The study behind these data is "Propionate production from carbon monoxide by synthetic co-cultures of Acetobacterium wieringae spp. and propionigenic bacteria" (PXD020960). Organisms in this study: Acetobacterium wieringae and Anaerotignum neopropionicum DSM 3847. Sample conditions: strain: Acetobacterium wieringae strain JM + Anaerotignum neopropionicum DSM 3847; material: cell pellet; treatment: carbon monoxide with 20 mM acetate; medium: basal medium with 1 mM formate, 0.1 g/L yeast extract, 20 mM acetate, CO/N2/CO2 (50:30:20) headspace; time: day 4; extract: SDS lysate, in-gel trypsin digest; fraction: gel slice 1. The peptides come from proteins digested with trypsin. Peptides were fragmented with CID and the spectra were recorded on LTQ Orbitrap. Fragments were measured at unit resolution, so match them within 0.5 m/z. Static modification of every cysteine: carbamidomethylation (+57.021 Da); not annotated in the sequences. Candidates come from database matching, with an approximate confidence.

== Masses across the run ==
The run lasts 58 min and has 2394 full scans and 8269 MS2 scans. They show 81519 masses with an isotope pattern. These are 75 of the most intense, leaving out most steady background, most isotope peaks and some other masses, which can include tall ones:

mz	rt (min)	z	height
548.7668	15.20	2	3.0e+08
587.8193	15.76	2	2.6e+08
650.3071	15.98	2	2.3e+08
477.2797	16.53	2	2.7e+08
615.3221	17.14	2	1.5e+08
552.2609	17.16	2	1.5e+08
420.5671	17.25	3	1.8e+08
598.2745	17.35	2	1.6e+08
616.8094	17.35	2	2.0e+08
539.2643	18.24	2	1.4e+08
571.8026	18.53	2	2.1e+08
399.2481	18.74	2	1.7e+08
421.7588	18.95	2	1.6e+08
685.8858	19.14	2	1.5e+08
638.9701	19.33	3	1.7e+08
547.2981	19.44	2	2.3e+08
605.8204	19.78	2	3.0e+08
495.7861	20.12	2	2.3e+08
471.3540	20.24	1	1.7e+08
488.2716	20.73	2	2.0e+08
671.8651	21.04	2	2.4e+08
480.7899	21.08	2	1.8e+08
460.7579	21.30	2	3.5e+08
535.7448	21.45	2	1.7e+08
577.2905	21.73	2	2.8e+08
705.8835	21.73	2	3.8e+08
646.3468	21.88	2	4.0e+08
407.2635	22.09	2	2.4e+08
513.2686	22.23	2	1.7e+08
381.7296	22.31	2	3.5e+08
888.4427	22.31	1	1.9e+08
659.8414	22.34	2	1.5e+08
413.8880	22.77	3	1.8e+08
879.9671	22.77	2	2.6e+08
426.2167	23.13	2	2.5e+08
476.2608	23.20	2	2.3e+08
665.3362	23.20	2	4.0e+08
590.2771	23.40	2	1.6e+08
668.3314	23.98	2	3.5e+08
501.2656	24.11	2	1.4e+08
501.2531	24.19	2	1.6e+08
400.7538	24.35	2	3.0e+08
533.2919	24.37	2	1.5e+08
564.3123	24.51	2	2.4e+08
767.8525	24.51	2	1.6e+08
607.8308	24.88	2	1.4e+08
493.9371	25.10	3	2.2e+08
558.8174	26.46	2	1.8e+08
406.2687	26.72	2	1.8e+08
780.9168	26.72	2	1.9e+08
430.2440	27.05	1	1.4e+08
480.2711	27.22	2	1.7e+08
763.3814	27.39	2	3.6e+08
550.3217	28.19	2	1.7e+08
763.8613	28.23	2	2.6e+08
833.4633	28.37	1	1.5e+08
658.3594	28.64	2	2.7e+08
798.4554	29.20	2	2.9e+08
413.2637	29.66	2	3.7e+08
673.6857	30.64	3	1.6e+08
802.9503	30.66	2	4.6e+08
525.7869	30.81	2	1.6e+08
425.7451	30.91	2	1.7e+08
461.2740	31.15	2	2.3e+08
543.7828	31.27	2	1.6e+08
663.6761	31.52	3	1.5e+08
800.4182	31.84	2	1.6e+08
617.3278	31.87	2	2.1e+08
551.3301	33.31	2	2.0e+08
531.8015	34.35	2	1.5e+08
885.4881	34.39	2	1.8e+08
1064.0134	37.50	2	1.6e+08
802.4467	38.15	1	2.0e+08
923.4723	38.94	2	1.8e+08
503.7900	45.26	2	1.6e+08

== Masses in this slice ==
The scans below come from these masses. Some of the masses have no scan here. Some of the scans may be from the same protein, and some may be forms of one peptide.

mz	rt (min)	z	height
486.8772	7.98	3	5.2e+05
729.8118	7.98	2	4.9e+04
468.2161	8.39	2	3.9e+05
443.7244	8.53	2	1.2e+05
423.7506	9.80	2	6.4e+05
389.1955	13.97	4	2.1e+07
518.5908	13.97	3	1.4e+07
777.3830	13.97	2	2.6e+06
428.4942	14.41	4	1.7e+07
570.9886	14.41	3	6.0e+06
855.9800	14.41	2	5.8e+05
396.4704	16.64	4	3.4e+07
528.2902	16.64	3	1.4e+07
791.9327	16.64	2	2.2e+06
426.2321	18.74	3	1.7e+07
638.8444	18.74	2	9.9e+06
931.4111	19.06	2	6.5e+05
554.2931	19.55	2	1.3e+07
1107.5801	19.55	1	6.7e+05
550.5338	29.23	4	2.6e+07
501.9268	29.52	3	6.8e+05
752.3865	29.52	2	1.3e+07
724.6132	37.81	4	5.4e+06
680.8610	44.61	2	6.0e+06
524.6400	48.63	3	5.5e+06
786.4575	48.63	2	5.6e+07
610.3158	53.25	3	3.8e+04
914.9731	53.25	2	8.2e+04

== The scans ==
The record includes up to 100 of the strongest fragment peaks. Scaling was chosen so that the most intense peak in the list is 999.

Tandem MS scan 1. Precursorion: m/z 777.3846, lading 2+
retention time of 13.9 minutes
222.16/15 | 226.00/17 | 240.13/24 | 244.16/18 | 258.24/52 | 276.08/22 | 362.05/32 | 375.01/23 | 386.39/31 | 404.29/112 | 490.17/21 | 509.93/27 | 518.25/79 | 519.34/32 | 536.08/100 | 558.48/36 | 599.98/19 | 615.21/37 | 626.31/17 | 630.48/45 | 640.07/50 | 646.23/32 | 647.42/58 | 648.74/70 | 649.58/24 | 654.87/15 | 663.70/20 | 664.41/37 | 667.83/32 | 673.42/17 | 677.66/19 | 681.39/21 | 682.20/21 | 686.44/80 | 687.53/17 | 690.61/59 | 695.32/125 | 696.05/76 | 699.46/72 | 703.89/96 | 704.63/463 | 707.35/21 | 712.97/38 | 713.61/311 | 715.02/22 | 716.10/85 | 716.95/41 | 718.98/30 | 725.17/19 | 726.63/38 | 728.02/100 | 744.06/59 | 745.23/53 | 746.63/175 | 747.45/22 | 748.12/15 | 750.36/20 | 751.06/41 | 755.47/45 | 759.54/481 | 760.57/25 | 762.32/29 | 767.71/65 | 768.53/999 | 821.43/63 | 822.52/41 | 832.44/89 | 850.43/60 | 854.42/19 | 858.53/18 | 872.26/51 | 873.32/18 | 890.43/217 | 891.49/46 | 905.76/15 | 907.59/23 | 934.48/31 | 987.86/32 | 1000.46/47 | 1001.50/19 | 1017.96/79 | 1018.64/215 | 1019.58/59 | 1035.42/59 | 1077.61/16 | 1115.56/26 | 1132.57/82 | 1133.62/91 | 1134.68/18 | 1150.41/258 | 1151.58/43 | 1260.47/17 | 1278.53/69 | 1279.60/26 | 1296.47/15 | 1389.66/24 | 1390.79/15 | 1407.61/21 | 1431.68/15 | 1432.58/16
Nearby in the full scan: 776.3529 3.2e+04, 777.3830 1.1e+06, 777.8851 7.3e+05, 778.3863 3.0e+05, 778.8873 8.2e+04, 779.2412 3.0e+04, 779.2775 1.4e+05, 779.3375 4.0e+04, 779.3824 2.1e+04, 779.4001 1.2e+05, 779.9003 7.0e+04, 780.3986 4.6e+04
Candidate sequences: {"VGTYDKWGQDKEK": "99%"}
Protein: Chaperone protein HtpG (htpG, A0A1F2PP15)
Peak identities: 240.13 -> b(3)-H2O, 276.08 -> y(2), 404.29 -> y(3), 518.25 -> b(5)-H2O, 536.08 -> b(5), 646.23 -> b(6)-H2O, 664.41 -> b(6), 686.44 -> y(6)-H2O, 687.53 -> y(6)-H2O isotope, 695.32 -> b(12)-H2O^2, 704.63 -> y(6) or b(12)^2, 728.02 -> y(12)^2, 768.53 -> parent-H2O^2, 832.44 -> b(7)-H2O, 850.43 -> b(7), 890.43 -> y(7), 891.49 -> y(7) isotope, 907.59 -> b(8), 1000.46 -> y(8)-H2O, 1018.64 -> y(8), 1019.58 -> y(8) isotope, 1035.42 -> b(9), 1115.56 -> y(9)-H2O, 1132.57 -> b(10)-H2O, 1133.62 -> y(9), 1134.68 -> y(9) isotope, 1150.41 -> b(10), 1151.58 -> b(10) isotope, 1389.66 -> b(12)-H2O, 1390.79 -> b(12)-H2O isotope, 1407.61 -> b(12)

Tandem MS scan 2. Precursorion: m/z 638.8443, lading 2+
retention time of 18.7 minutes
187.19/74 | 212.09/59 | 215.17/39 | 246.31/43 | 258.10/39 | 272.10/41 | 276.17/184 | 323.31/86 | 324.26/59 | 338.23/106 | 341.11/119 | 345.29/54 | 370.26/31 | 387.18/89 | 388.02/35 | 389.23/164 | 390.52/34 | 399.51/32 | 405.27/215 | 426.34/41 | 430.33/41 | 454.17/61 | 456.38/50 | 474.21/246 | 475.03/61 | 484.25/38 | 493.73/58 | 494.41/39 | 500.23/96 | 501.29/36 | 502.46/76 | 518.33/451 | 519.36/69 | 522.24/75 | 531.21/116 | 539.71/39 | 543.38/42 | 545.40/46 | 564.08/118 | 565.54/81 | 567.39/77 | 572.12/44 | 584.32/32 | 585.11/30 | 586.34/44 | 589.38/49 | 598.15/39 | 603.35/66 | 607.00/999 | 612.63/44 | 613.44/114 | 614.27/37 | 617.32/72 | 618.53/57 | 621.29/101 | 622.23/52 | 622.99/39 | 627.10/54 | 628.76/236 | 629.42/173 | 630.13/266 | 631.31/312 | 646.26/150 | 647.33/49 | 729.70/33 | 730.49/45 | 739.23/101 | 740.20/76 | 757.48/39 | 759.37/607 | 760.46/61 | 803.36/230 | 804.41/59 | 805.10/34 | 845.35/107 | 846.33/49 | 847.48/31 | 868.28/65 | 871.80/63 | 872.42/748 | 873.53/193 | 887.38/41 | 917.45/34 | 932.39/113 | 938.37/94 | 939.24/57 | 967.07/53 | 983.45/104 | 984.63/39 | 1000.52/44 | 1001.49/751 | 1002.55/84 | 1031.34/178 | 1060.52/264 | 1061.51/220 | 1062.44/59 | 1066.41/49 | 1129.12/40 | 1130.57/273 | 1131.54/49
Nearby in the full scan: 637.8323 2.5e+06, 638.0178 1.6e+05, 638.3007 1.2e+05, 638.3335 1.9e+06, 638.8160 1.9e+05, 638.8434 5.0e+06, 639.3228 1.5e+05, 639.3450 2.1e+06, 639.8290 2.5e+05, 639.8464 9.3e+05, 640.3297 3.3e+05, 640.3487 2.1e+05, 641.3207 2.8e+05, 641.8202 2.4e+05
Candidate sequences: {"M(+15.99)KELIGDEVVK": "99%"}
Protein: Chaperone protein HtpG (htpG, A0A1F2PP15)
Peak identities: 258.10 -> b(2)-H2O, 276.17 -> b(2), 345.29 -> y(3), 387.18 -> b(3)-H2O, 405.27 -> b(3), 474.21 -> y(4), 475.03 -> y(4) isotope, 500.23 -> b(4)-H2O, 518.33 -> b(4), 519.36 -> b(4) isotope, 603.35 -> a(5), 630.13 -> parent-H2O^2, 631.31 -> b(5), 646.26 -> y(6), 647.33 -> y(6) isotope, 759.37 -> y(7), 760.46 -> y(7) isotope, 803.36 -> b(7), 804.41 -> b(7) isotope, 872.42 -> y(8), 873.53 -> y(8) isotope, 932.39 -> b(8), 983.45 -> y(9)-H2O, 984.63 -> y(9)-H2O isotope, 1001.49 -> y(9), 1002.55 -> y(9) isotope, 1031.34 -> b(9), 1130.57 -> b(10), 1131.54 -> b(10) isotope

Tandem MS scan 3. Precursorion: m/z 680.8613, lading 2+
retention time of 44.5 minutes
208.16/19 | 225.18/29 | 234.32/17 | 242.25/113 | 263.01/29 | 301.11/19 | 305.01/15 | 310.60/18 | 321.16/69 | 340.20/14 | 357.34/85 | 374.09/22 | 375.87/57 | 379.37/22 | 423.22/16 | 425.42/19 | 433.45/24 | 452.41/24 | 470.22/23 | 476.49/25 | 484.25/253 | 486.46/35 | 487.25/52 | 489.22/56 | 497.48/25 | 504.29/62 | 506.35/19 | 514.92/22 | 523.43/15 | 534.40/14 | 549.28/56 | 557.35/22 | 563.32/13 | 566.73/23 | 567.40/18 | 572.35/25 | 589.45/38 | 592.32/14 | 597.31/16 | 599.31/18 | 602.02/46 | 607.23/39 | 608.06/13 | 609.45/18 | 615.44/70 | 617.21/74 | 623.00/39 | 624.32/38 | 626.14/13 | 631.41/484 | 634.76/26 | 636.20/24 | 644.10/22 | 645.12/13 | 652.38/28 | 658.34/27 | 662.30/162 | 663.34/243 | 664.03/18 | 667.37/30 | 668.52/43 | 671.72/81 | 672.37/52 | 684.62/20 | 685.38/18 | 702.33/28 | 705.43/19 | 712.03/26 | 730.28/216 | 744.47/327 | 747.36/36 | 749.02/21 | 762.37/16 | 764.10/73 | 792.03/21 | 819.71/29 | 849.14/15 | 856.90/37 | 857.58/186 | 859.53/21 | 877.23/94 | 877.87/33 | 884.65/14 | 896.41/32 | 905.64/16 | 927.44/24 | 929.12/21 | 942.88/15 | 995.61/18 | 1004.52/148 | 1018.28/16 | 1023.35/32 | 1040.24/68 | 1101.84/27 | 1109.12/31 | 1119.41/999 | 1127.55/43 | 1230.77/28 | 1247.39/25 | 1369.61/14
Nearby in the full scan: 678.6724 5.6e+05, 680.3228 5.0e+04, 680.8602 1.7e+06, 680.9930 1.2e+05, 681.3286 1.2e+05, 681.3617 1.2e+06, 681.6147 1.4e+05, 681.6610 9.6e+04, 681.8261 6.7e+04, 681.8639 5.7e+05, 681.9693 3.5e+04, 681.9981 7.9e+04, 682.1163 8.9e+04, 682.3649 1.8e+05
Candidate sequences: {"LQDFLLFYSSK": "99%"}
Protein: Chaperone protein HtpG (htpG, A0A1F2PP15)
Peak identities: 225.18 -> b(2)-NH3, 242.25 -> b(2), 321.16 -> y(3), 357.34 -> b(3), 484.25 -> y(4), 487.25 -> b(4)-NH3, 504.29 -> b(4), 617.21 -> b(5), 631.41 -> y(5), 671.72 -> parent-H2O^2, 730.28 -> b(6), 744.47 -> y(6), 857.58 -> y(7), 859.53 -> b(7)-H2O, 877.23 -> b(7), 1004.52 -> y(8), 1119.41 -> y(9), 1127.55 -> b(9)

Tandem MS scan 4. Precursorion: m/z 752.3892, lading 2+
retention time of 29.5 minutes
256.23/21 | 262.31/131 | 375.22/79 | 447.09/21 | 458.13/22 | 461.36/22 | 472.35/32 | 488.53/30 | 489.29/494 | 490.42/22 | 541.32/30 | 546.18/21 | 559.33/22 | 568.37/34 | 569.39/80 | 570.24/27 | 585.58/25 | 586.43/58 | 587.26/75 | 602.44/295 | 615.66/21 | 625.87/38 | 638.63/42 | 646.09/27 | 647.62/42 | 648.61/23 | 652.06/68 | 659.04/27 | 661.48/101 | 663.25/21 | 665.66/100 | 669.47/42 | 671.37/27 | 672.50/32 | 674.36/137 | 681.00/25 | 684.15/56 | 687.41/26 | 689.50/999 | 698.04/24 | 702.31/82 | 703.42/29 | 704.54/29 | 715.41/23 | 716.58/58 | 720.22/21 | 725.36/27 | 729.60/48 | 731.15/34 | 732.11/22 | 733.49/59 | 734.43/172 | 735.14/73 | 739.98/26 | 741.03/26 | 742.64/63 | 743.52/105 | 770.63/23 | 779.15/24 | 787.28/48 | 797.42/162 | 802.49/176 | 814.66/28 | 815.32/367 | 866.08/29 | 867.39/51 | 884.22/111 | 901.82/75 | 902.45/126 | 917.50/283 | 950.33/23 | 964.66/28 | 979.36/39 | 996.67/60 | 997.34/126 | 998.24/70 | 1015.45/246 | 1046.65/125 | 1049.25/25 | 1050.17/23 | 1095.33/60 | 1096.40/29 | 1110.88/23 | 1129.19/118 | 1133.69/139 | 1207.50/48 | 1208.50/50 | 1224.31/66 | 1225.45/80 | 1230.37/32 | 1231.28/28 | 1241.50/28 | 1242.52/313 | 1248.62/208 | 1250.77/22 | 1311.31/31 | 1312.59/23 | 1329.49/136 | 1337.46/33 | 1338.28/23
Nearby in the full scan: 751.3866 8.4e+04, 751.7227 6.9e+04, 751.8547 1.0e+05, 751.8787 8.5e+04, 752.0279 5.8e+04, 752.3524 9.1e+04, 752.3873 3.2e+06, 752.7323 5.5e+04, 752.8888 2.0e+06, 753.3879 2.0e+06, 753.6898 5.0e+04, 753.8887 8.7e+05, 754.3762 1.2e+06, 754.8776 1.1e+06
Candidate sequences: {"GVVDSEDISLNISR": "99%"}
Protein: Chaperone protein HtpG (htpG, A0A1F2PP15)
Peak identities: 256.23 -> b(3), 262.31 -> y(2), 375.22 -> y(3), 458.13 -> b(5), 472.35 -> y(4)-NH3, 489.29 -> y(4), 490.42 -> y(4) isotope, 559.33 -> a(6), 569.39 -> b(6)-H2O, 570.24 -> b(6)-H2O isotope, 587.26 -> b(6), 602.44 -> y(5), 671.37 -> y(6)-H2O, 674.36 -> y(12)^2 or a(7), 689.50 -> y(6), 702.31 -> b(7), 703.42 -> b(7) isotope, 743.52 -> parent-H2O^2, 797.42 -> b(8)-H2O, 802.49 -> y(7), 815.32 -> b(8), 884.22 -> b(9)-H2O, 902.45 -> b(9), 917.50 -> y(8), 997.34 -> b(10)-H2O, 998.24 -> b(10)-H2O isotope, 1015.45 -> b(10), 1046.65 -> y(9), 1133.69 -> y(10), 1242.52 -> b(12), 1248.62 -> y(11), 1312.59 -> b(13)-NH3, 1329.49 -> b(13)

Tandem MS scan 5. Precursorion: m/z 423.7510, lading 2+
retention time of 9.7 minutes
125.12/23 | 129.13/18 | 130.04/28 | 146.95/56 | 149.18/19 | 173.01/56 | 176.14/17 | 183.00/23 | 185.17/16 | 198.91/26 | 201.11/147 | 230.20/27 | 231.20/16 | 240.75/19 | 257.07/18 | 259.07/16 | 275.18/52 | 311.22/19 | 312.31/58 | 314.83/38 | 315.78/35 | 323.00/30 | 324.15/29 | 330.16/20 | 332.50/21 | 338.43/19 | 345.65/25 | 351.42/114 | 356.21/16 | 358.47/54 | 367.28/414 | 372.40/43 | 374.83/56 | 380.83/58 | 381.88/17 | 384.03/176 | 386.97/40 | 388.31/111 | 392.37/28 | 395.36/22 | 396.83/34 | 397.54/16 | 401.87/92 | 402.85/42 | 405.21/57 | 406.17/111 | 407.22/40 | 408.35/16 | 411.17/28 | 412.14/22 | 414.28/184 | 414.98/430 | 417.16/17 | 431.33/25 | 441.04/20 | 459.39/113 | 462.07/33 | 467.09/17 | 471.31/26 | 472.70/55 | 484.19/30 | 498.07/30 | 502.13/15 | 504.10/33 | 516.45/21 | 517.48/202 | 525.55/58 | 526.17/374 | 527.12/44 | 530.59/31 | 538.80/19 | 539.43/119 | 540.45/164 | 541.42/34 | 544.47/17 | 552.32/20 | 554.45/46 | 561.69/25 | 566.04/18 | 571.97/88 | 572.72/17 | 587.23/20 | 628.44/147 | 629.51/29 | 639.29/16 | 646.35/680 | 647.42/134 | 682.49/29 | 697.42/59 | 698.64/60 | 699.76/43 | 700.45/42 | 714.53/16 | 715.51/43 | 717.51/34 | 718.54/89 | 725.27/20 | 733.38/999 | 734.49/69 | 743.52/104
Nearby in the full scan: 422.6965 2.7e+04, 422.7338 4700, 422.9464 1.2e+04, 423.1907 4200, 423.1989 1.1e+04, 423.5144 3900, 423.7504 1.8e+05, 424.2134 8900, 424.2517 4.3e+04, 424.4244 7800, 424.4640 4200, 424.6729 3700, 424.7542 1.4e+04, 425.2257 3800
Candidate sequences: {"ISEELKK": "98%"}
Protein: Chaperone protein HtpG (htpG, A0A1F2PP15)
Peak identities: 130.04 -> y(1)-NH3, 183.00 -> b(2)-H2O, 201.11 -> b(2), 275.18 -> y(2), 330.16 -> b(3), 367.28 -> y(6)^2, 388.31 -> y(3), 414.98 -> parent-H2O^2, 517.48 -> y(4), 628.44 -> y(5)-H2O, 629.51 -> y(5)-H2O isotope, 646.35 -> y(5), 647.42 -> y(5) isotope, 700.45 -> b(6), 733.38 -> y(6), 734.49 -> y(6) isotope

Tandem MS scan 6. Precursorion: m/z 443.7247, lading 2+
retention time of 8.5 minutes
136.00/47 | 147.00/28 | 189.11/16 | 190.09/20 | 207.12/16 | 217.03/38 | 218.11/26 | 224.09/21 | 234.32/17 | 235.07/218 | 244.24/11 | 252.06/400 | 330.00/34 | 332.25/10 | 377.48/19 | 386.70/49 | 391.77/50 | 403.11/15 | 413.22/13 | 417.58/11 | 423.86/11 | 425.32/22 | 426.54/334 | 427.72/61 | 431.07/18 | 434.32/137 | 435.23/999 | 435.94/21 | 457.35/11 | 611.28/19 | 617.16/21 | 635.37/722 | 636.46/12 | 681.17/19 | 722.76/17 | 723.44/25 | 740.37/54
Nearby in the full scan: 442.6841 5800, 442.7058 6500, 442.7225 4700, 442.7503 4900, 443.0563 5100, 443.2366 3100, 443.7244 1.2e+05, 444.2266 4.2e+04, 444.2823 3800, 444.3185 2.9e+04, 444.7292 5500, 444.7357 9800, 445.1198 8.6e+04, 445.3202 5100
Candidate sequences: {"NHPVYEK": "99%"}
Protein: Chaperone protein HtpG (htpG, A0A1F2PP15)
Peak identities: 136.00 -> Y immonium, 147.00 -> y(1), 224.09 -> a(2), 235.07 -> b(2)-NH3, 252.06 -> b(2), 386.70 -> y(6)^2, 434.32 -> parent-H2O^2, 611.28 -> b(5), 635.37 -> y(5), 636.46 -> y(5) isotope, 723.44 -> b(6)-NH3, 740.37 -> b(6)

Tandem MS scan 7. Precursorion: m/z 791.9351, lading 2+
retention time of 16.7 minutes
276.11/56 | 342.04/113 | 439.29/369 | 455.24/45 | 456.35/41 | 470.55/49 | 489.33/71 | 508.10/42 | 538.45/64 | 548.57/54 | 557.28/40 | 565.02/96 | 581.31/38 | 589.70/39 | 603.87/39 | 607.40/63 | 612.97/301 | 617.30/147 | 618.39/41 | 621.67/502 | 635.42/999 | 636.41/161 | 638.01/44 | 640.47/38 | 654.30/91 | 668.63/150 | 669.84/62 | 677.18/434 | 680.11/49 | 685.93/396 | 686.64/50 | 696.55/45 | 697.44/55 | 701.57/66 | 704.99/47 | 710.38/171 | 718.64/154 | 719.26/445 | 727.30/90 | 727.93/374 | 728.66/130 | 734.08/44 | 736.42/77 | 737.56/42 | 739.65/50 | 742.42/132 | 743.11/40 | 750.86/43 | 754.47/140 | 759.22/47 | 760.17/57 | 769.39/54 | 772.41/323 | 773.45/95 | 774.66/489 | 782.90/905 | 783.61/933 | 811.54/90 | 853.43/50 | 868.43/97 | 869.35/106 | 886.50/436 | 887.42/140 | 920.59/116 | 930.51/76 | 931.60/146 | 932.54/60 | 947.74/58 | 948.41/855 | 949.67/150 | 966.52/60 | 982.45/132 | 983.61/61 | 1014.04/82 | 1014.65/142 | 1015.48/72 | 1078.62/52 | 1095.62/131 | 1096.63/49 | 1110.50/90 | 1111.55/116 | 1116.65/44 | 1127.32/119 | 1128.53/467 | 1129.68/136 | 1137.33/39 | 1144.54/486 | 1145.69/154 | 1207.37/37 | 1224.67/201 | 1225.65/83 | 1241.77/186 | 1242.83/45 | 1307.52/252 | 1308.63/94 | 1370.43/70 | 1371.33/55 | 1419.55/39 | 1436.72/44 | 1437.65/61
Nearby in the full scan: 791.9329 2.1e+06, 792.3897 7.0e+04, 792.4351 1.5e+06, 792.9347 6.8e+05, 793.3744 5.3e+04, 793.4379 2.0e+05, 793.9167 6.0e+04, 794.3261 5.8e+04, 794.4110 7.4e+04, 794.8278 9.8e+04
Relative to scan 6, the neutral mass is about 696.42 Da heavier. Shared peaks include that scan's y(5). Moved by the same mass: scan 6's b(2) to 948.41 (b(8) here), b(5) to 1307.52 (b(11) here), b(6) to 1436.72 (b(12) here).
Candidate sequences: {"VLEINKNHPVYEK": "99%"}
Protein: Chaperone protein HtpG (htpG, A0A1F2PP15)
Peak identities: 276.11 -> y(2), 342.04 -> b(3), 439.29 -> y(3), 455.24 -> b(4), 538.45 -> y(4), 565.02 -> y(9)^2, 617.30 -> y(5)-H2O, 621.67 -> y(10)^2, 635.42 -> y(5), 636.41 -> y(5) isotope, 685.93 -> y(11)^2, 697.44 -> b(6), 742.42 -> y(12)^2, 754.47 -> y(6)-H2O, 772.41 -> y(6), 773.45 -> y(6) isotope, 782.90 -> parent-H2O^2, 811.54 -> b(7), 868.43 -> y(7)-H2O, 869.35 -> y(7)-NH3, 886.50 -> y(7), 887.42 -> y(7) isotope, 920.59 -> a(8), 930.51 -> b(8)-H2O, 931.60 -> b(8)-NH3, 932.54 -> b(8)-NH3 isotope, 948.41 -> b(8), 1014.65 -> y(8), 1015.48 -> y(8) isotope, 1110.50 -> y(9)-H2O, 1111.55 -> y(9)-NH3, 1116.65 -> a(10), 1128.53 -> y(9), 1129.68 -> y(9) isotope, 1144.54 -> b(10), 1145.69 -> b(10) isotope, 1224.67 -> y(10)-NH3, 1225.65 -> y(10)-NH3 isotope, 1241.77 -> y(10), 1242.83 -> y(10) isotope, 1307.52 -> b(11), 1308.63 -> b(11) isotope, 1436.72 -> b(12)

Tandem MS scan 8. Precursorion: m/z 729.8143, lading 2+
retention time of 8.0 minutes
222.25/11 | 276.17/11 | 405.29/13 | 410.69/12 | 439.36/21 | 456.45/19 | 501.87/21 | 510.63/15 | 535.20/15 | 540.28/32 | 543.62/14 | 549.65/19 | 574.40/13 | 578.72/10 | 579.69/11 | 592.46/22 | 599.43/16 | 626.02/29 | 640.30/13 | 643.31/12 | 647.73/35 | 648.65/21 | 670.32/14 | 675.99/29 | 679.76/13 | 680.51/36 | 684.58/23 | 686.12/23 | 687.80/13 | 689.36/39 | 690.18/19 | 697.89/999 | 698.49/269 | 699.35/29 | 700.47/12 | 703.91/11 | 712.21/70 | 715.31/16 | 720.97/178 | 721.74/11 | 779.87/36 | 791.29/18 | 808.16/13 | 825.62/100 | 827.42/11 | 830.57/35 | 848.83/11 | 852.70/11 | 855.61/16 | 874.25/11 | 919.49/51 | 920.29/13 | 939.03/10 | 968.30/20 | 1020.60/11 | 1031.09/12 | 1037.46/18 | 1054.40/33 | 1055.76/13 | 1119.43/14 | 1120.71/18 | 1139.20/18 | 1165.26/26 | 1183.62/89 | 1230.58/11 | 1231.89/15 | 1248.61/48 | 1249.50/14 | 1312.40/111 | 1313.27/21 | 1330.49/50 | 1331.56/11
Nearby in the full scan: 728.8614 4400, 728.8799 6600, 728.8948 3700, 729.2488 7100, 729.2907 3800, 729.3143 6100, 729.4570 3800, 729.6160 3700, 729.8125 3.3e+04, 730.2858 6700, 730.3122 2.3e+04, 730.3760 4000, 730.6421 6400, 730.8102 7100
Candidate sequences: {"M(+15.99)QENDRETYEK": "99%"}
Protein: Chaperone protein HtpG (htpG, A0A1F2PP15)
Peak identities: 439.36 -> y(3), 540.28 -> y(4), 720.97 -> parent-H2O^2, 825.62 -> y(6), 919.49 -> b(7), 1054.40 -> y(8), 1183.62 -> y(9) or b(9), 1312.40 -> b(10), 1313.27 -> b(10) isotope

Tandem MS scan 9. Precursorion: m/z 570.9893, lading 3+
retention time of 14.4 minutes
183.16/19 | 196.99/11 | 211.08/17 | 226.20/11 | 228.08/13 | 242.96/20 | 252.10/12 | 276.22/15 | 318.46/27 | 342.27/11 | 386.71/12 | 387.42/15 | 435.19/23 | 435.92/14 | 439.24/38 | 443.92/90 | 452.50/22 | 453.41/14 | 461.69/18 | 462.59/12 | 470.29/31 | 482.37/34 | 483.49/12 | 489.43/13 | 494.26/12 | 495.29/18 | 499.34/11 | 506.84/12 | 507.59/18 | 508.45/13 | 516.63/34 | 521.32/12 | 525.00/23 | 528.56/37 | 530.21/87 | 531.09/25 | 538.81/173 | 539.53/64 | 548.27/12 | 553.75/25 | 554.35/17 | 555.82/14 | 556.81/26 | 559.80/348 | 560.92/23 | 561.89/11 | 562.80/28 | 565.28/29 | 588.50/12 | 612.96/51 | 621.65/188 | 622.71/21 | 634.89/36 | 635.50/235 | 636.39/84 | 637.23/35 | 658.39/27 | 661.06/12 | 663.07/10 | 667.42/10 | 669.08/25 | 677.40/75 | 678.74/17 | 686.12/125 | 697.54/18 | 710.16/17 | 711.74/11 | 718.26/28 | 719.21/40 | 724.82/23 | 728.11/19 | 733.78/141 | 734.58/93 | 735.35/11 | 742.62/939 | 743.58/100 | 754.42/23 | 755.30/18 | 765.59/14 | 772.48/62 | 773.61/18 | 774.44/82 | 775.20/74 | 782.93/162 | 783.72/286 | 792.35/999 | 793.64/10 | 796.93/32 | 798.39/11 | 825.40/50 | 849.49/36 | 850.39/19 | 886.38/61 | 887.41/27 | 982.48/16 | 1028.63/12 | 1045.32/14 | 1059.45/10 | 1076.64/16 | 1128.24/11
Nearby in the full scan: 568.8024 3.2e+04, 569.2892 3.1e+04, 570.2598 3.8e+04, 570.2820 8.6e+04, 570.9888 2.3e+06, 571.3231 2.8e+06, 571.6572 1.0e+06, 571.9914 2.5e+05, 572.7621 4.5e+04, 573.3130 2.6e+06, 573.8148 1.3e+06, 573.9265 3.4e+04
Against scan 7, this peptide measures about 128.09 Da heavier. Shared peaks include that scan's y(3), y(5), y(6), y(7), y(10)^2, y(11)^2 and y(12)^2. Shifted by that mass: that scan's b(6) to 825.40 (b(7) here).
Candidate sequences: {"KVLEINKNHPVYEK": "99%"}
Protein: Chaperone protein HtpG (htpG, A0A1F2PP15)
Peak identities: 439.24 -> y(3), 443.92 -> y(7)^2, 530.21 -> b(9)-H2O^2 or b(9)-NH3^2, 538.81 -> b(9)^2, 621.65 -> y(10)^2, 635.50 -> y(5), 636.39 -> y(5) isotope, 686.12 -> y(11)^2, 733.78 -> y(12)-H2O^2 or y(12)-NH3^2, 742.62 -> y(12)^2, 754.42 -> y(6)-H2O, 772.48 -> y(6), 773.61 -> y(6) isotope, 782.93 -> b(13)^2 or y(13)-H2O^2, 792.35 -> y(13)^2, 825.40 -> b(7), 886.38 -> y(7), 887.41 -> y(7) isotope

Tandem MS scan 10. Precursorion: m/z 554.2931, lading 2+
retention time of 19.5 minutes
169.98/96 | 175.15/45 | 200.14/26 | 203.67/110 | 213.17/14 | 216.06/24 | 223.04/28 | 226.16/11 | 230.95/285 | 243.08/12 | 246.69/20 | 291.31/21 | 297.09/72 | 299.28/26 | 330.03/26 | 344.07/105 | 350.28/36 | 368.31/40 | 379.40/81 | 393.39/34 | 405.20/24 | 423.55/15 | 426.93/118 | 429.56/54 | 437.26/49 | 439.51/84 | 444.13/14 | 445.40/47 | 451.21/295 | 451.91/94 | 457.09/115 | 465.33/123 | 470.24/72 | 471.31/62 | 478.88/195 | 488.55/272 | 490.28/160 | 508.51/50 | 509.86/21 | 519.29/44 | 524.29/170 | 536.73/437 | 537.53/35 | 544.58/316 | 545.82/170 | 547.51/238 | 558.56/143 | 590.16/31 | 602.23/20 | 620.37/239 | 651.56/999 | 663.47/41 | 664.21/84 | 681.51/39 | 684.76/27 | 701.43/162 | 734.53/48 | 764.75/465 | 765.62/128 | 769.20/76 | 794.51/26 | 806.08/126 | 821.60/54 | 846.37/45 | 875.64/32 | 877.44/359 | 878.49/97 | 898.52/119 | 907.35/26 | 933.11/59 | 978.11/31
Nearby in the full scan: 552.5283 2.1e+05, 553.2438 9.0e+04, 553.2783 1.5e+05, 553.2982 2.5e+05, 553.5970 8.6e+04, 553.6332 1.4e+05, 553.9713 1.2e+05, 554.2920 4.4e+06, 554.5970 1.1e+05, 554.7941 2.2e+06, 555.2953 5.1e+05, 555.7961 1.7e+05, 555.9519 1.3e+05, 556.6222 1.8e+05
Candidate sequences: {"TELLYNQAR": "99%"}
Protein: Chaperone protein HtpG (htpG, A0A1F2PP15)
Peak identities: 175.15 -> y(1), 213.17 -> b(2)-H2O, 230.95 -> b(2), 344.07 -> b(3), 439.51 -> y(7)^2, 457.09 -> b(4), 470.24 -> y(4)-H2O, 602.23 -> b(5)-H2O, 620.37 -> b(5), 651.56 -> y(5), 734.53 -> b(6), 764.75 -> y(6), 765.62 -> y(6) isotope, 877.44 -> y(7), 878.49 -> y(7) isotope

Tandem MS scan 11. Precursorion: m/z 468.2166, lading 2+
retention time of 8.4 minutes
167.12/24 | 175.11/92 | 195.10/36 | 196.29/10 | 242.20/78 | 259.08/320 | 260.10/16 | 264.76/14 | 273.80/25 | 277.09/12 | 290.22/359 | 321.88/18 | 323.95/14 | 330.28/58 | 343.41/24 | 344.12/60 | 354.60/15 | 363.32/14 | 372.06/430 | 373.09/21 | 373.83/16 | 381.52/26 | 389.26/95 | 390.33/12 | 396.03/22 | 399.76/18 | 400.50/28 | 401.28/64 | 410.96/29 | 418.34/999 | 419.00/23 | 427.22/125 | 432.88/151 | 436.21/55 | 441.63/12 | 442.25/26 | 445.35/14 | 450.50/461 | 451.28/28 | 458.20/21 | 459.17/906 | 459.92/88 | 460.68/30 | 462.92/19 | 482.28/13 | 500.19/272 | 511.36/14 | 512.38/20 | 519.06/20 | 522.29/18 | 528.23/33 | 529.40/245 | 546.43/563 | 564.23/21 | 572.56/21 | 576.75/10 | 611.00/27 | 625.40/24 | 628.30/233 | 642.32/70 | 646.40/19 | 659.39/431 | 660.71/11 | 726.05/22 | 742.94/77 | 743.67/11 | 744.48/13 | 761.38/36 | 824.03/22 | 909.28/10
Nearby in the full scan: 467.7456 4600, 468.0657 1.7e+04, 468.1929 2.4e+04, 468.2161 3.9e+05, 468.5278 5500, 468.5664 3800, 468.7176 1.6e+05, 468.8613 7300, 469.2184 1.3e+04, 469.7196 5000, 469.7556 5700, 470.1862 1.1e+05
Candidate sequences: {"EM(+15.99)LQQDR": "99%"}
Protein: Chaperone protein HtpG (htpG, A0A1F2PP15)
Peak identities: 175.11 -> y(1), 259.08 -> b(2)-H2O, 273.80 -> y(4)^2, 290.22 -> y(2), 330.28 -> y(5)^2, 401.28 -> y(3)-NH3, 418.34 -> y(3), 459.17 -> parent-H2O^2, 500.19 -> b(4)-H2O, 528.23 -> y(4)-H2O, 546.43 -> y(4), 628.30 -> b(5)-H2O, 642.32 -> y(5)-NH3, 659.39 -> y(5), 761.38 -> b(6)

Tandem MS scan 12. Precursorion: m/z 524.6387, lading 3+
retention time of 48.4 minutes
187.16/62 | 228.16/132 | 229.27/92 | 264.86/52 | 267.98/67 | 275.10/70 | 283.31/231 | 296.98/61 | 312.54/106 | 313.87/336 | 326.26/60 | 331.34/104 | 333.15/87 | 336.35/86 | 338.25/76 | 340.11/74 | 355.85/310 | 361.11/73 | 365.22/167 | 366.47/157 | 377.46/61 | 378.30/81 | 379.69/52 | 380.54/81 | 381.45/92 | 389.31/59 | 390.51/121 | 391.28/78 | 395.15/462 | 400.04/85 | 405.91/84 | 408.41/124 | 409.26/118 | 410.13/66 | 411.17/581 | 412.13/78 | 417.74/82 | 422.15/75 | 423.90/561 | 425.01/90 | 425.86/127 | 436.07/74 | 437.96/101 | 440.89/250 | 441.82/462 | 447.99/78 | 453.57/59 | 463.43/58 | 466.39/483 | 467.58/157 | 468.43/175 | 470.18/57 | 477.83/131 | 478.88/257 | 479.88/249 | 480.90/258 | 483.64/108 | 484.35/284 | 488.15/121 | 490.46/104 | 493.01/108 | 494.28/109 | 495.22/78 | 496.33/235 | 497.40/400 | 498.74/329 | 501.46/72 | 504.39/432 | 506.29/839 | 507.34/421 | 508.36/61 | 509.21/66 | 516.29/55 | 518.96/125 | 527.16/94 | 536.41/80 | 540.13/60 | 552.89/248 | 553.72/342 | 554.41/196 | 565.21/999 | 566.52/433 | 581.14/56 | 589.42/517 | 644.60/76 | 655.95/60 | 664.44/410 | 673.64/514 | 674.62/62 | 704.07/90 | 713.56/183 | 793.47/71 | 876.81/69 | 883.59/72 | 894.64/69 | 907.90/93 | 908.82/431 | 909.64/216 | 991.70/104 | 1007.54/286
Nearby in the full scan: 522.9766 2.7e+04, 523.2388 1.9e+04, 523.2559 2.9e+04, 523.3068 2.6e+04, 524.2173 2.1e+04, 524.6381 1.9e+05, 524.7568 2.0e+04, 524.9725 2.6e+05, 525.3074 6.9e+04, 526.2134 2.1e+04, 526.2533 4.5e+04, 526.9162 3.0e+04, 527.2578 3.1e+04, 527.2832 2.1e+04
Candidate sequences: {"LIAGLPLDDVVAFTK": "99%"}
Protein: Chaperone protein HtpG (htpG, A0A1F2PP15)
Peak identities: 283.31 -> y(5)^2 or b(6)^2, 390.51 -> y(7)^2, 395.15 -> y(3), 466.39 -> y(4), 467.58 -> y(4) isotope, 468.43 -> b(5), 504.39 -> y(9)^2 or b(10)^2, 518.96 -> parent-H2O^3, 552.89 -> y(10)^2, 553.72 -> b(11)^2, 565.21 -> y(5) or b(6), 589.42 -> b(12)^2, 664.44 -> y(6), 673.64 -> y(13)^2, 713.56 -> b(14)^2, 793.47 -> b(8), 894.64 -> y(8), 1007.54 -> y(9) or b(10)

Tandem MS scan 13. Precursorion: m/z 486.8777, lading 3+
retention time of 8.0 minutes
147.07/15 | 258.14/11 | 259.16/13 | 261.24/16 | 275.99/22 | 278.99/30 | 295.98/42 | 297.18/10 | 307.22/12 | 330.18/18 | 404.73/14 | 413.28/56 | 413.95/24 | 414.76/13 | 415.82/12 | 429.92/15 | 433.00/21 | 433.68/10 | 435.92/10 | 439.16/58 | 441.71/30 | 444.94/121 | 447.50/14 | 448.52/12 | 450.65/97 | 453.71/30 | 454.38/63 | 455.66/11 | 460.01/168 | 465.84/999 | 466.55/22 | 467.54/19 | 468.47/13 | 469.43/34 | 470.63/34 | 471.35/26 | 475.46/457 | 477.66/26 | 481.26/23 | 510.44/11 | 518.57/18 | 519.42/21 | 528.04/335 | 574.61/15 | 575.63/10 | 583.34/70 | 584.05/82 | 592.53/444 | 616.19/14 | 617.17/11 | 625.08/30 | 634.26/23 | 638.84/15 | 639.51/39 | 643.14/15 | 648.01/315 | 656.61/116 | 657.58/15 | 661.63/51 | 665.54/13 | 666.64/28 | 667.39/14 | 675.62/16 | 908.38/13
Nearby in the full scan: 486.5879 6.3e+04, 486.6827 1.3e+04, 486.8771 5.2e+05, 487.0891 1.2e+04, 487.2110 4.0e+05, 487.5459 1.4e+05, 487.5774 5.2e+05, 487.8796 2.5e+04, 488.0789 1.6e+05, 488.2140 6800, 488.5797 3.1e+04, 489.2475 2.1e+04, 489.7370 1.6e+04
Candidate sequences: {"M(+15.99)QENDRETYEK": "99%"}
Protein: Chaperone protein HtpG (htpG, A0A1F2PP15)
Peak identities: 413.28 -> y(6)^2, 439.16 -> y(3), 460.01 -> b(7)^2, 528.04 -> y(8)^2, 584.05 -> y(9)-NH3^2 or b(9)-NH3^2, 592.53 -> y(9)^2 or b(9)^2, 634.26 -> b(5), 648.01 -> b(10)-H2O^2 or y(10)-NH3^2, 656.61 -> y(10)^2 or b(10)^2

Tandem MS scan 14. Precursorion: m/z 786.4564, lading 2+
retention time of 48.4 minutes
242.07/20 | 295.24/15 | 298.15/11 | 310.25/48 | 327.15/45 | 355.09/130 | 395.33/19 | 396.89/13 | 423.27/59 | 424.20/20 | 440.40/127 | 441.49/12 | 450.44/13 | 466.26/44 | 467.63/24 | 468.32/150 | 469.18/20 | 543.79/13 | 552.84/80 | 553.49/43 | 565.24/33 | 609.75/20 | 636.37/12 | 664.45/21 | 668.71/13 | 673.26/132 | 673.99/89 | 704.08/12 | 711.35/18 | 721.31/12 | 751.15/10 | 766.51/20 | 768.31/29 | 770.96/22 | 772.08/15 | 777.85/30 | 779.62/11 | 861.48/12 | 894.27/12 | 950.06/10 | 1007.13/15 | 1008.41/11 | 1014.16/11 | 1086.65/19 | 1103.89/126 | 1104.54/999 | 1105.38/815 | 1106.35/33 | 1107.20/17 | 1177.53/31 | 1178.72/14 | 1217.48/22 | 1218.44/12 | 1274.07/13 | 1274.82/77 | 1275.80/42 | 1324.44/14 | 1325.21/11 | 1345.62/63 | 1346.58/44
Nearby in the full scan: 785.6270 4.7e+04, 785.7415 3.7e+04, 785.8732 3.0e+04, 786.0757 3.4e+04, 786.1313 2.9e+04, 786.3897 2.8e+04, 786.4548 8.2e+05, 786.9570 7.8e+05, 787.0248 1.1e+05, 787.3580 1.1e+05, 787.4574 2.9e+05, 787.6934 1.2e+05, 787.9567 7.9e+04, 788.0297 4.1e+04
Same neutral mass as scan 12, at another charge and at about the same time. Recurring here: that scan's b(5), y(4), y(6), y(10)^2 and y(13)^2.
Candidate sequences: {"LIAGLPLDDVVAFTK": "99%"}
Protein: Chaperone protein HtpG (htpG, A0A1F2PP15)
Peak identities: 327.15 -> a(4), 355.09 -> b(4), 440.40 -> a(5), 466.26 -> y(4), 468.32 -> b(5), 469.18 -> b(5) isotope, 552.84 -> y(10)^2, 664.45 -> y(6), 673.26 -> y(13)^2, 1104.54 -> y(10), 1105.38 -> y(10) isotope, 1177.53 -> b(12), 1178.72 -> b(12) isotope, 1217.48 -> y(11), 1218.44 -> y(11) isotope, 1274.82 -> y(12), 1275.80 -> y(12) isotope, 1345.62 -> y(13), 1346.58 -> y(13) isotope

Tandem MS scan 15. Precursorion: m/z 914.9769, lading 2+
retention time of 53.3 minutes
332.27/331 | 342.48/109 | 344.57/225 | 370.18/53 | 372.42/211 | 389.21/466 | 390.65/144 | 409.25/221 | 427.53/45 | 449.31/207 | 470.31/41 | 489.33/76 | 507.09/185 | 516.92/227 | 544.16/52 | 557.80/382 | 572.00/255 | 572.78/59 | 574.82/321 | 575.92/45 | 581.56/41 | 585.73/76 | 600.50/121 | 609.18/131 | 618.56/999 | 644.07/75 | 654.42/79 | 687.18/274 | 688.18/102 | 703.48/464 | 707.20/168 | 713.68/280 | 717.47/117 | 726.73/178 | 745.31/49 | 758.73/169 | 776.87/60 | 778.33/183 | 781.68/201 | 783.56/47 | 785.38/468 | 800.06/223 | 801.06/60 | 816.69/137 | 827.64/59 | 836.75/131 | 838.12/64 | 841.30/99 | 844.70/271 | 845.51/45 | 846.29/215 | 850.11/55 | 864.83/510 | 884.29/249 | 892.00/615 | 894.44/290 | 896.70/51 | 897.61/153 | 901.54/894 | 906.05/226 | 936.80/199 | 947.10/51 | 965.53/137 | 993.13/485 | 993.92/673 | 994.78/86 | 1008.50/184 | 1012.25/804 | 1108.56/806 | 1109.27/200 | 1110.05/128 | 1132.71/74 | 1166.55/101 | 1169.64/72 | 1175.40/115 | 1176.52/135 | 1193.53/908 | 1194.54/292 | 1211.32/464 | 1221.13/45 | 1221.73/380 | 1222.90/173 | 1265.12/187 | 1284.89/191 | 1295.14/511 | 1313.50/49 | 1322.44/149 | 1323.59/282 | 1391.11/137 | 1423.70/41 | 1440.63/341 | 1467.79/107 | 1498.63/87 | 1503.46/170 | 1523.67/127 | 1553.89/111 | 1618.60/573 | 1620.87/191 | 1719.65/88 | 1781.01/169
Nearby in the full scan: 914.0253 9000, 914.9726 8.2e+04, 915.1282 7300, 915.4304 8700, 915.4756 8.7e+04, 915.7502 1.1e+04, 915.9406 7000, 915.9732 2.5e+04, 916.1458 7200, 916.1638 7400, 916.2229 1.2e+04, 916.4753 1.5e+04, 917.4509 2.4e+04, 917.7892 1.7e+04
Candidate sequences: {"YLTETIDEFVTQTLR": "99%"}
Protein: Chaperone protein HtpG (htpG, A0A1F2PP15)
Peak identities: 389.21 -> y(3), 489.33 -> b(4)-H2O, 507.09 -> b(4), 618.56 -> y(5), 703.48 -> b(6)-H2O, 717.47 -> y(6), 776.87 -> y(13)^2, 864.83 -> y(7), 906.05 -> parent-H2O^2, 965.53 -> b(8), 1108.56 -> y(9), 1193.53 -> b(10)-H2O, 1194.54 -> b(10)-H2O isotope, 1221.73 -> y(10), 1222.90 -> y(10) isotope, 1423.70 -> b(12)-NH3, 1440.63 -> b(12), 1523.67 -> b(13)-H2O

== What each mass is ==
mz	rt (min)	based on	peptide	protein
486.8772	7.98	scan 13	M(+15.99)QENDRETYEK	htpG
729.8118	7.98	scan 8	M(+15.99)QENDRETYEK	htpG
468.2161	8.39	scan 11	EM(+15.99)LQQDR	htpG
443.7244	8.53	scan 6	NHPVYEK	htpG
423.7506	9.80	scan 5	ISEELKK	htpG
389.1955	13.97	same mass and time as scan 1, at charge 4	VGTYDKWGQDKEK	htpG
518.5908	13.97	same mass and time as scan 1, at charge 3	VGTYDKWGQDKEK	htpG
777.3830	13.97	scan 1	VGTYDKWGQDKEK	htpG
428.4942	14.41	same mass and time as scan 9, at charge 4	KVLEINKNHPVYEK	htpG
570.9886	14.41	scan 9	KVLEINKNHPVYEK	htpG
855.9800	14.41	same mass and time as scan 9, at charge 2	KVLEINKNHPVYEK	htpG
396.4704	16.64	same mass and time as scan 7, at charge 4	VLEINKNHPVYEK	htpG
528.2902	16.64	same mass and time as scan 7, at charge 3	VLEINKNHPVYEK	htpG
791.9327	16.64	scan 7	VLEINKNHPVYEK	htpG
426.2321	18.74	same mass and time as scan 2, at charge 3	M(+15.99)KELIGDEVVK	htpG
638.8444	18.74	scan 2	M(+15.99)KELIGDEVVK	htpG
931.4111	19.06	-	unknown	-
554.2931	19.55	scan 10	TELLYNQAR	htpG
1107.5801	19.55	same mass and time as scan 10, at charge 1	TELLYNQAR	htpG
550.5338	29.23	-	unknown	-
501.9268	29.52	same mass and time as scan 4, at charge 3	GVVDSEDISLNISR	htpG
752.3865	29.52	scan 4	GVVDSEDISLNISR	htpG
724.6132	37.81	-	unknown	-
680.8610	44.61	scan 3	LQDFLLFYSSK	htpG
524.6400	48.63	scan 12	LIAGLPLDDVVAFTK	htpG
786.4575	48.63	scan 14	LIAGLPLDDVVAFTK	htpG
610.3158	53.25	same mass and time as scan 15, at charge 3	YLTETIDEFVTQTLR	htpG
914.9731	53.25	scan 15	YLTETIDEFVTQTLR	htpG

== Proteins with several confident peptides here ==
- Scans 1, 2, 3, 4, 5, 6, 7, 8, 9, 10, 11, 12, 13, 14 and 15: 13 peptides of Chaperone protein HtpG (htpG, A0A1F2PP15). These scans cover residues 332-352, 365-382, 393-416, 466-480, 522-532, 573-586 and 602-625 of its 631 residues.